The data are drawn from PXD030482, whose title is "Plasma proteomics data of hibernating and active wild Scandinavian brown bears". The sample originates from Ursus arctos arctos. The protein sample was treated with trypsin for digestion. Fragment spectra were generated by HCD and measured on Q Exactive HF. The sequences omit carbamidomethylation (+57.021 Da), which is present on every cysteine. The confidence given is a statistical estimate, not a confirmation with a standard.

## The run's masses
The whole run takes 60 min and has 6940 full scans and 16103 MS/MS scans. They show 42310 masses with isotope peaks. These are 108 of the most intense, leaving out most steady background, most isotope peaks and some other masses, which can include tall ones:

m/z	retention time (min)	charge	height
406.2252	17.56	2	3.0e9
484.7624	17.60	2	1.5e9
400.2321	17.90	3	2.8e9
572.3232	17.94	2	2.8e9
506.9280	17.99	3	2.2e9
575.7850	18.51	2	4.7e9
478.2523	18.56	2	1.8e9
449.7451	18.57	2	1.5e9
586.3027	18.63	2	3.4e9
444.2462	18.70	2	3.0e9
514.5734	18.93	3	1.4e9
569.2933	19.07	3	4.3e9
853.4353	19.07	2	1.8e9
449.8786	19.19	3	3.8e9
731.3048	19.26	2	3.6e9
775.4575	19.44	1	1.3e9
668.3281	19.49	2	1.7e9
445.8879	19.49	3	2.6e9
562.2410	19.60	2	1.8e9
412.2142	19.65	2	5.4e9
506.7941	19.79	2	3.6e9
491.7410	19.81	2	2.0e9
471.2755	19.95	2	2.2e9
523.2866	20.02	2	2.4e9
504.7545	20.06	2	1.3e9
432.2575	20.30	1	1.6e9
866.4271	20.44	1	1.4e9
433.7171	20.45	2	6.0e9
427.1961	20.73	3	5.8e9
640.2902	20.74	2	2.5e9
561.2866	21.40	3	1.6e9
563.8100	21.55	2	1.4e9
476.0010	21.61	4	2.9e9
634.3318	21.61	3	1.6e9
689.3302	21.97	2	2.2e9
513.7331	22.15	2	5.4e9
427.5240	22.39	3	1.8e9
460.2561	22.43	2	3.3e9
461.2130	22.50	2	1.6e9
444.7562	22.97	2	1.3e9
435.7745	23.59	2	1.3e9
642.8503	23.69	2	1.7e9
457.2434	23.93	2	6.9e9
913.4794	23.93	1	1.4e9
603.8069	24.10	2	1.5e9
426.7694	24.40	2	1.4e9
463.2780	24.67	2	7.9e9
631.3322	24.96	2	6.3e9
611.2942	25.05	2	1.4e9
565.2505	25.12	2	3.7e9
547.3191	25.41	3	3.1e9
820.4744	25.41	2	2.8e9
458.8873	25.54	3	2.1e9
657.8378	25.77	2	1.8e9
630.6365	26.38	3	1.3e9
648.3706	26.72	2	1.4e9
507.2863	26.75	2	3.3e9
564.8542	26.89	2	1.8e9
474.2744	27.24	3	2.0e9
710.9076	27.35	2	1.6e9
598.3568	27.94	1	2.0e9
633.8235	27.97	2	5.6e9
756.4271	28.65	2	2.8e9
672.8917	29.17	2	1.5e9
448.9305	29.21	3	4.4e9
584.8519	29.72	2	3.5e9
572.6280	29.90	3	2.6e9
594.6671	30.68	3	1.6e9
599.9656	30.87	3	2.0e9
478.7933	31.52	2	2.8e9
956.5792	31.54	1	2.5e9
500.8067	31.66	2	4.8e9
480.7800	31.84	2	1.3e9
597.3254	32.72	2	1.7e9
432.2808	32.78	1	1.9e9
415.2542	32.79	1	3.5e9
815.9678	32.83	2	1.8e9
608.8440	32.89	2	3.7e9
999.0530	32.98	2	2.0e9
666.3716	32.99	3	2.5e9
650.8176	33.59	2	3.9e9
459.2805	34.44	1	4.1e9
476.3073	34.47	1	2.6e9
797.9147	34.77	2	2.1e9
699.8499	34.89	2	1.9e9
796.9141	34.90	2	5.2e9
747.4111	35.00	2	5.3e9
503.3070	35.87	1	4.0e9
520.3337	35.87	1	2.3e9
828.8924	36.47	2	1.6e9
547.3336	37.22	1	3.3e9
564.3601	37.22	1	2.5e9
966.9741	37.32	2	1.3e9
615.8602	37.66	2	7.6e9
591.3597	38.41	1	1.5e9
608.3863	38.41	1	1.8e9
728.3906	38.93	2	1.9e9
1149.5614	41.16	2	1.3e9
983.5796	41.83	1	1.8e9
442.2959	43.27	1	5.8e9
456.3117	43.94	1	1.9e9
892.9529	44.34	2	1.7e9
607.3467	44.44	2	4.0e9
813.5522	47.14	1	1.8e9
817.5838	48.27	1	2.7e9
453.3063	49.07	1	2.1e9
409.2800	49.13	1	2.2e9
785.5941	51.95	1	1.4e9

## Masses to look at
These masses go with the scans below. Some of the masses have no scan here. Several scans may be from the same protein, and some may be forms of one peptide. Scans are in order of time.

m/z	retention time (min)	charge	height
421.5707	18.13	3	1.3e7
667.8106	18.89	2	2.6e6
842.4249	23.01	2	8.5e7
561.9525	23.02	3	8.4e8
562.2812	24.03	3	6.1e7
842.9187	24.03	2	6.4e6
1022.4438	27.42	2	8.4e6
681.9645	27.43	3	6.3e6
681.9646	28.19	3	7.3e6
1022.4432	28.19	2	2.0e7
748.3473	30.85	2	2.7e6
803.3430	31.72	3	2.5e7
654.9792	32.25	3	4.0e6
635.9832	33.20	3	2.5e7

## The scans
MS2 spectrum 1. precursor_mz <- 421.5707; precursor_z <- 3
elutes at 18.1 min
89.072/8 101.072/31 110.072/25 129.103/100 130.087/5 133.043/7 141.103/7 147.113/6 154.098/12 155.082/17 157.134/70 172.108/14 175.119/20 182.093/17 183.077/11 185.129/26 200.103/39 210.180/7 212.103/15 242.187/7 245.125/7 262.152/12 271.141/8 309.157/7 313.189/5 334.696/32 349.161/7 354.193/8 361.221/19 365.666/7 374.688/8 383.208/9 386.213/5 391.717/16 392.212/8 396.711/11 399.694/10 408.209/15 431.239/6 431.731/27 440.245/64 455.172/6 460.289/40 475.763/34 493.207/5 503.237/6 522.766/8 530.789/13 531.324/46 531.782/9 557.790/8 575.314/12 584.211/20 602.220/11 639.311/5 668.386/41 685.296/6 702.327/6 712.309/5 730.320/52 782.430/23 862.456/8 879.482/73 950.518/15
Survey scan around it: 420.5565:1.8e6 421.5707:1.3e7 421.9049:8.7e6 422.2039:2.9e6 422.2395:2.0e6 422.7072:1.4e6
Call: LAQAPNHAVVSR (high, 99%)
Interpreted peaks: imm. Q 101.072 | imm. H 110.072 | a2 157.134 | y3-H2O²⁺ 172.108 | y1 175.119 | b2 185.129 | AQ internal 200.103 | PN internal 212.103 | y2-NH3 245.125 | y2 262.152 | AQA internal 271.141 | b3 313.189 | y6²⁺ 334.696 | PNH internal 349.161 | y3 361.221 | y7-NH3²⁺ 383.208 | y7²⁺ 391.717 | y8-H2O²⁺ 431.239 | y8-NH3²⁺ 431.731 | y8²⁺ 440.245 | y4 460.289 | y9²⁺ 475.763 | y10-H2O²⁺ 530.789 | y5 531.324 | y11²⁺ 575.314 | y6 668.386 | y7 782.430 | y8-NH3 862.456 | y8 879.482 | y9 950.518

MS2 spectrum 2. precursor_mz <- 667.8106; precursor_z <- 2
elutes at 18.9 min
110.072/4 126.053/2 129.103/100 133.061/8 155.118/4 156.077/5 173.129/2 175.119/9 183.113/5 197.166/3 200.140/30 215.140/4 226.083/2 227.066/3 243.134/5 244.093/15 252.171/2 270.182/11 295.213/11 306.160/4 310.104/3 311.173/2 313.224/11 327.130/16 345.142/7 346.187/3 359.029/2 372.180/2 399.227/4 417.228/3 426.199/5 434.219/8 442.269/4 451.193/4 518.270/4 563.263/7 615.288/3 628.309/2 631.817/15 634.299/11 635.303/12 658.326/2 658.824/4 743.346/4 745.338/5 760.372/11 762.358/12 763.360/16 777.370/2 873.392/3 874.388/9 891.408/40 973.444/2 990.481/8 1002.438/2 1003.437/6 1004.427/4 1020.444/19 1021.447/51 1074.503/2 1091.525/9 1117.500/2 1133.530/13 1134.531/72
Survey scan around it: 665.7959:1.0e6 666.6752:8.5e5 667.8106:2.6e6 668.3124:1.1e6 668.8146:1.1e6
Call: DQTVMQNTAGRN (high, 99%)
Interpreted peaks: y1 133.061 | b2-H2O 226.083 | b2-NH3 227.066 | b2 244.093 | b3-H2O 327.130 | b3 345.142 | y3 346.187 | y7-NH3²⁺ 372.180 | b4-H2O 426.199 | y5 518.270 | y6-NH3 615.288 | y7-NH3 743.346 | y7 760.372 | y8-NH3 874.388 | y8 891.408 | y9 990.481 | y10-NH3 1074.503 | y10 1091.525

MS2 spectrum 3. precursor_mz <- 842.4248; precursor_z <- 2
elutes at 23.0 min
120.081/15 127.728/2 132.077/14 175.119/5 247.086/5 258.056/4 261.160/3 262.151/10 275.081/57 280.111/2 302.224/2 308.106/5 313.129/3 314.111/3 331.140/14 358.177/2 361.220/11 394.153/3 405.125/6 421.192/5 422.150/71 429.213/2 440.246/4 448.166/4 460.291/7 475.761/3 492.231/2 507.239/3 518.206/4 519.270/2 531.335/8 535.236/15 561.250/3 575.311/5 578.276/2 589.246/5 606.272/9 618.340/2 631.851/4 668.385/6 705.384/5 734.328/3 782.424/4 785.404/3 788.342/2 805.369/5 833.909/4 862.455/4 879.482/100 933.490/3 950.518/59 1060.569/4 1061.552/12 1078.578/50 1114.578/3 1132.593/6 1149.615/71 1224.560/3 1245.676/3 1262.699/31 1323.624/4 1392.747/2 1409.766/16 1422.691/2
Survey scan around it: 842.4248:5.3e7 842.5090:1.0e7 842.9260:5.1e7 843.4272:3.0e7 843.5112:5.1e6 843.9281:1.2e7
Compared with scan 1, the neutral mass is about 421.14 Da heavier. The peaks in common include scan 1's y4, y6, y7, y8, y8²⁺, y9, y9²⁺ and y11²⁺. Shifted by that mass: scan 1's b2 to 606.272 (b5 here), b3 to 734.328 (b6 here).
Call: NCFLAQAPNHAVVSR (high, 99%)
Interpreted peaks: imm. F 120.081 | y1 175.119 | a2 247.086 | b2-NH3 258.056 | FL internal 261.160 | y2 262.151 | b2 275.081 | CF-CO internal 280.111 | CF internal 308.106 | y3 361.220 | a3 394.153 | b3-NH3 405.125 | CFL internal 421.192 | b3 422.150 | y8²⁺ 440.246 | y4 460.291 | y9²⁺ 475.761 | CFLA internal 492.231 | a4 507.239 | b4-NH3 518.206 | PNHAV internal 519.270 | b4 535.236 | y11²⁺ 575.311 | a5 578.276 | b5-NH3 589.246 | b5 606.272 | PNHAVV internal 618.340 | y12²⁺ 631.851 | y6 668.385 | y13²⁺ 705.384 | b6 734.328 | y7 782.424 | y14²⁺ 785.404 | b7-NH3 788.342 | b7 805.369 | p-NH3²⁺ 833.909 | y8-NH3 862.455 | y8 879.482 | y9-NH3 933.490 | y9 950.518 | y10-H2O 1060.569 | y10-NH3 1061.552 | y10 1078.578 | y11-NH3 1132.593 | y11 1149.615 | b11 1224.560 | y12-NH3 1245.676 | y12 1262.699 | b12 1323.624 | y13-NH3 1392.747 | y13 1409.766 | b13 1422.691

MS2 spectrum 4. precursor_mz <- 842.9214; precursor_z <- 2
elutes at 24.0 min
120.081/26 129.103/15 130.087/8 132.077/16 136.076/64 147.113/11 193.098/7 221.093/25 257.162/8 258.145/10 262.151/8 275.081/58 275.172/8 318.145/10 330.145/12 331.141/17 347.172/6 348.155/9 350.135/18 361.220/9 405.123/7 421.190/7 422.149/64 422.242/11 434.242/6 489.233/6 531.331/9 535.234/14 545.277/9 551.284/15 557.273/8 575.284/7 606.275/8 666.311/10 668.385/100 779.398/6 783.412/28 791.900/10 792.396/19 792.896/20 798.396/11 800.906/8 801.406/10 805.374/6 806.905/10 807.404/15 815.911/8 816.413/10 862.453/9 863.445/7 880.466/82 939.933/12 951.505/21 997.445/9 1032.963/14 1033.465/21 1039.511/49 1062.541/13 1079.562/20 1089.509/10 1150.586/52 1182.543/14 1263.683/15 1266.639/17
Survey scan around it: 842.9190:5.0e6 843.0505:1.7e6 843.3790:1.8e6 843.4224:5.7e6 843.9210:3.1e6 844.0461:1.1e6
Compared with scan 3, this peptide measures about 0.99 Da heavier. Shared peaks include scan 3's b2, b3, b4, b5, b7, y2, y3 and y6. Moved by the same mass: scan 3's y7 to 783.412, y8 to 880.466, y9 to 951.505, y10 to 1079.562, y12 to 1263.683.
Call: NCFLAQAPN[+0.9840]HAVVSR (fairly high, 90%)
Interpreted peaks: imm. F 120.081 | y2 262.151 | b2 275.081 | y3 361.220 | b3-NH3 405.123 | CFL internal 421.190 | b3 422.149 | y5 531.331 | b4 535.234 | b5 606.275 | y6 668.385 | y7 783.412 | b7 805.374 | y8-H2O 862.453 | y8-NH3 863.445 | y8 880.466 | y9 951.505 | y10-NH3 1062.541 | y10 1079.562 | y12 1263.683

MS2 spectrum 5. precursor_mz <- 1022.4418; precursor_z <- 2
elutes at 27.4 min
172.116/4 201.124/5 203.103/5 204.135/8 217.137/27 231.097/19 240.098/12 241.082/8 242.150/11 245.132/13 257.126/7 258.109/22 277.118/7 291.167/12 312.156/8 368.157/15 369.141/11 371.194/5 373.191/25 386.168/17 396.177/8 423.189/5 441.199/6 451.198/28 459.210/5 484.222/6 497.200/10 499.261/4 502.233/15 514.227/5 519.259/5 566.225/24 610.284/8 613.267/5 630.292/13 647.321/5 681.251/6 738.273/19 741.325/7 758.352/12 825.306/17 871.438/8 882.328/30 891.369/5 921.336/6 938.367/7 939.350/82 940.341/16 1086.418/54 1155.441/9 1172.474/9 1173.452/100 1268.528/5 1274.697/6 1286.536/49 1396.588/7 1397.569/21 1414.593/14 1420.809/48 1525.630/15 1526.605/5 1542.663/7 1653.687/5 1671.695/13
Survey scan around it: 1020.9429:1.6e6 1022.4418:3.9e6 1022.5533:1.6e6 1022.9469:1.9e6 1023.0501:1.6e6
Call: MLQEQQLSFGGSGN[+0.9840]DCSGK (high, 99%)
Interpreted peaks: LS internal 201.124 | y2 204.135 | a2 217.137 | QE-H2O internal 240.098 | LQ internal 242.150 | b2 245.132 | QQ internal 257.126 | QE internal 258.109 | y3 291.167 | QEQ-H2O internal 368.157 | LQE internal 371.194 | b3 373.191 | QEQ internal 386.168 | y4 451.198 | b4-H2O 484.222 | b4 502.233 | QEQQ internal 514.227 | y5 566.225 | b5-NH3 613.267 | b5 630.292 | y6 681.251 | y7 738.273 | b6-NH3 741.325 | b6 758.352 | y8 825.306 | b7 871.438 | y9 882.328 | y17-H2O²⁺ 891.369 | y10-H2O 921.336 | y10 939.350 | y11 1086.418 | y12-H2O 1155.441 | y12 1173.452 | y13-H2O 1268.528 | y13 1286.536 | y14-H2O 1396.588 | y14-NH3 1397.569 | y14 1414.593 | y15-NH3 1525.630 | y15 1542.663 | y16-H2O 1653.687 | y16 1671.695

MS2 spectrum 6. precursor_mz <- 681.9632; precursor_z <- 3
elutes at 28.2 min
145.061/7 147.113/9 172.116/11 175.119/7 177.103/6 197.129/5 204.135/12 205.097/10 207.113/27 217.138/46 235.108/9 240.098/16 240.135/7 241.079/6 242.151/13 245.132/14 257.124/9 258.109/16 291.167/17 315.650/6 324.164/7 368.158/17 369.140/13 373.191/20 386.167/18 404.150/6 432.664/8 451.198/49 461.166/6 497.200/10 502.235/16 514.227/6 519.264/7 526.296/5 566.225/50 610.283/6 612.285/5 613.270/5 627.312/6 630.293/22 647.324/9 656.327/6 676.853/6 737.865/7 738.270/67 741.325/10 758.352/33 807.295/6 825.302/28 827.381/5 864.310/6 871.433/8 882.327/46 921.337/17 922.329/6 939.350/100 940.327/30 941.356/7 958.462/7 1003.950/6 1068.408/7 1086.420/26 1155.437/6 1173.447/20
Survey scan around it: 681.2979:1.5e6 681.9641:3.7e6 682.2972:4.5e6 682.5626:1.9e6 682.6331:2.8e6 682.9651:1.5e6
Same neutral mass as scan 5, at another charge. Shared peaks include scan 5's y4, y5, y7, y8, y9, y10, y11 and y12.
Call: MLQEQQLSFGGSGN[+0.9840]DCSGK (high, 98%)
Interpreted peaks: GS internal 145.061 | y1 147.113 | FG-CO internal 177.103 | y2 204.135 | FG internal 205.097 | SF-CO internal 207.113 | a2 217.138 | SF internal 235.108 | QE-H2O internal 240.098 | LQ internal 242.151 | b2 245.132 | QQ internal 257.124 | QE internal 258.109 | y3 291.167 | QEQ-H2O internal 368.158 | b3 373.191 | QEQ internal 386.167 | y8-H2O²⁺ 404.150 | y9-H2O²⁺ 432.664 | y4 451.198 | b4 502.235 | QEQQ internal 514.227 | y5 566.225 | b5-H2O 612.285 | b5-NH3 613.270 | b5 630.293 | y7 738.270 | b6-NH3 741.325 | b6 758.352 | y8-H2O 807.295 | y8 825.302 | y9-H2O 864.310 | b7 871.433 | y9 882.327 | y10-H2O 921.337 | y10-NH3 922.329 | y10 939.350 | b8 958.462 | y11-H2O 1068.408 | y11 1086.420 | y12-H2O 1155.437 | y12 1173.447

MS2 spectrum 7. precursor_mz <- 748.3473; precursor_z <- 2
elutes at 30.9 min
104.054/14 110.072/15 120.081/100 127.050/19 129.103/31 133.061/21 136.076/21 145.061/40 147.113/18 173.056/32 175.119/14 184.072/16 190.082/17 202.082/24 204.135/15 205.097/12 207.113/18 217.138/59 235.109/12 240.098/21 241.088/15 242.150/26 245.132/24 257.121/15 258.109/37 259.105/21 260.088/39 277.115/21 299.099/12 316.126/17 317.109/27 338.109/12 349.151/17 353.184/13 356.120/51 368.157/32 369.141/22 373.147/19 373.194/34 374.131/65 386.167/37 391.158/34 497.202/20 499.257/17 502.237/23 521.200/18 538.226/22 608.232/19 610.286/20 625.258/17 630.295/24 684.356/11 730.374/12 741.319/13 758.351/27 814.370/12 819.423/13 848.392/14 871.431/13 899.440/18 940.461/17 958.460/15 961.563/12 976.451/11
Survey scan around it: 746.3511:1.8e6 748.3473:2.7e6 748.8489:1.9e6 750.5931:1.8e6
Against scan 6, the neutral mass is about 548.19 Da lighter. Recurring here: scan 6's b2, b3, b4, b5, b6, b7 and b8. Shifted by that mass: that scan's y7 to 190.082 (y2 here), y8 to 277.115 (y3 here), y10 to 391.158 (y5 here), y11 to 538.226 (y6 here), y12 to 625.258 (y7 here).
Call: MLQEQQLSFGGSGN (high, 99%)
Interpreted peaks: imm. M 104.054 | imm. F 120.081 | GS-H2O internal 127.050 | y1 133.061 | GS internal 145.061 | y2-NH3 173.056 | GGS-H2O internal 184.072 | y2 190.082 | GGS internal 202.082 | FG internal 205.097 | SF-CO internal 207.113 | a2 217.138 | SF internal 235.109 | QE-H2O internal 240.098 | LQ internal 242.150 | b2 245.132 | QE internal 258.109 | y3-H2O 259.105 | y3-NH3 260.088 | y3 277.115 | y4-H2O 316.126 | y4-NH3 317.109 | SFGG internal 349.151 | QEQ-H2O internal 368.157 | y5-H2O 373.147 | b3 373.194 | y5-NH3 374.131 | QEQ internal 386.167 | y5 391.158 | b4 502.237 | y6-NH3 521.200 | y6 538.226 | y7-NH3 608.232 | y7 625.258 | b5 630.295 | b6-NH3 741.319 | b6 758.351 | y9-H2O 848.392 | b7 871.431 | b8-H2O 940.461 | b8 958.460 | y10-H2O 976.451

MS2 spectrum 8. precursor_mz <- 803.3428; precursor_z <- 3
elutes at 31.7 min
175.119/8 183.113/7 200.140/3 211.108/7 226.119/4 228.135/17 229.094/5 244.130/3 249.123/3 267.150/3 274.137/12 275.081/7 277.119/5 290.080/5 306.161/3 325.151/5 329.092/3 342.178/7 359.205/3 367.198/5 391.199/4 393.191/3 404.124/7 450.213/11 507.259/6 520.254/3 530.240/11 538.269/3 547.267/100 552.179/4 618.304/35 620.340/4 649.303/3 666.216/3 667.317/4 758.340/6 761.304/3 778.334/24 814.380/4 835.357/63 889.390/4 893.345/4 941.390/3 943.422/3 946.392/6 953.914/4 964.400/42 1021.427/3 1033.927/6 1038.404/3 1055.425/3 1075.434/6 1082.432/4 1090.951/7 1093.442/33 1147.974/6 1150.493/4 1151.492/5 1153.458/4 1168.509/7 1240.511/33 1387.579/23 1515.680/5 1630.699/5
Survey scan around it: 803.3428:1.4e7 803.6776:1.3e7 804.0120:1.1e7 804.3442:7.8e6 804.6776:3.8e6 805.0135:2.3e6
Call: INNCEFDKFFEEGCAPGSMR (high, 99%)
Interpreted peaks: y1 175.119 | a2 200.140 | b2-NH3 211.108 | APG internal 226.119 | b2 228.135 | NN internal 229.094 | DK internal 244.130 | EF-CO internal 249.123 | y5²⁺ 274.137 | NC internal 275.081 | EF internal 277.119 | CE internal 290.080 | y2 306.161 | b3-NH3 325.151 | b3 342.178 | FDK internal 391.199 | y3 393.191 | NCE internal 404.124 | y4 450.213 | y5-NH3 530.240 | FDKF internal 538.269 | y5 547.267 | CEFD internal 552.179 | y6 618.304 | y13²⁺ 758.340 | y8 835.357 | y15²⁺ 889.390 | b7 893.345 | y9-H2O 946.392 | y16²⁺ 953.914 | y9 964.400 | y17²⁺ 1033.927 | y10-H2O 1075.434 | y18-NH3²⁺ 1082.432 | y18²⁺ 1090.951 | y10 1093.442 | y19²⁺ 1147.974 | b9-H2O 1150.493 | b9-NH3 1151.492 | b9 1168.509 | y11 1240.511 | y12 1387.579 | y13 1515.680 | b13 1630.699

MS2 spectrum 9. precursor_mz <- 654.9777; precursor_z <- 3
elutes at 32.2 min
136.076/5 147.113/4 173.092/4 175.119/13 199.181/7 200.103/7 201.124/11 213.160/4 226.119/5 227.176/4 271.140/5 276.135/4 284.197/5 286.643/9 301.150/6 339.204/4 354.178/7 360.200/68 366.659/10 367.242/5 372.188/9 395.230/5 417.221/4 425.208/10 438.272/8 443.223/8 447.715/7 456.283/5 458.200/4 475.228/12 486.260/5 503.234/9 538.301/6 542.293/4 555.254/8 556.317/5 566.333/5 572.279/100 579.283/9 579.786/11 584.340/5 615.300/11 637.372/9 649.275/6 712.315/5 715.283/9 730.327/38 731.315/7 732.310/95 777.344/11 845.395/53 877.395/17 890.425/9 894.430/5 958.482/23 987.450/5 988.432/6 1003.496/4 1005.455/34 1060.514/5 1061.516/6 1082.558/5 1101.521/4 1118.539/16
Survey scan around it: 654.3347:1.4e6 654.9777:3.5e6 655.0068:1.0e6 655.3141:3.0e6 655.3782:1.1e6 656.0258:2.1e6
Call: NLKEEDFELLCPDGQR (fairly high, 90%)
Interpreted peaks: y1 175.119 | LL-CO internal 199.181 | LL internal 227.176 | y5²⁺ 286.643 | b3-NH3 339.204 | y3 360.200 | y6²⁺ 366.659 | y4-NH3 458.200 | y4 475.228 | b8²⁺ 503.234 | y5-NH3 555.254 | y5 572.279 | b6-NH3 712.315 | y6-NH3 715.283 | y12-NH3²⁺ 731.315 | y6 732.310 | y7 845.395 | y8 958.482 | b8-H2O 987.450 | b8-NH3 988.432 | b8 1005.455 | b9-NH3 1101.521 | b9 1118.539

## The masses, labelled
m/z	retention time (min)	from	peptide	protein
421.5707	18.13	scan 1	LAQAPNHAVVSR	Serotransferrin (A0A452RUE7)
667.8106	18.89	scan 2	DQTVMQNTAGRN	Serotransferrin (A0A452RUE7)
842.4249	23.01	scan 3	NCFLAQAPNHAVVSR	Serotransferrin (A0A452RUE7)
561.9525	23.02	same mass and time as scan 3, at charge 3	NCFLAQAPNHAVVSR	Serotransferrin (A0A452RUE7)
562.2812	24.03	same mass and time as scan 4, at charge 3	NCFLAQAPN[+0.9840]HAVVSR	Serotransferrin (A0A452RUE7)
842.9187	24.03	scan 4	NCFLAQAPN[+0.9840]HAVVSR	Serotransferrin (A0A452RUE7)
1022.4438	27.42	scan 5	MLQEQQLSFGGSGN[+0.9840]DCSGK	Serotransferrin (A0A452RUE7)
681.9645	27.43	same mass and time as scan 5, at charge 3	MLQEQQLSFGGSGN[+0.9840]DCSGK	Serotransferrin (A0A452RUE7)
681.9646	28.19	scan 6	MLQEQQLSFGGSGN[+0.9840]DCSGK	Serotransferrin (A0A452RUE7)
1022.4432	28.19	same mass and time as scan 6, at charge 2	MLQEQQLSFGGSGN[+0.9840]DCSGK	Serotransferrin (A0A452RUE7)
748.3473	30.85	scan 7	MLQEQQLSFGGSGN	Serotransferrin (A0A452RUE7)
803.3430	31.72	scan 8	INNCEFDKFFEEGCAPGSMR	Serotransferrin (A0A452RUE7)
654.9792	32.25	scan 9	NLKEEDFELLCPDGQR	Serotransferrin (A0A452RUE7)
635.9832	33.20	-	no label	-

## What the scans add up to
- Scans 1, 2, 3, 4, 5, 6, 7, 8 and 9: 7 peptides of Serotransferrin (TF, A0A452RUE7, Ursus americanus). These scans cover residues 498-517, 565-576, 583-598, 606-620 and 630-648 of its 709 residues.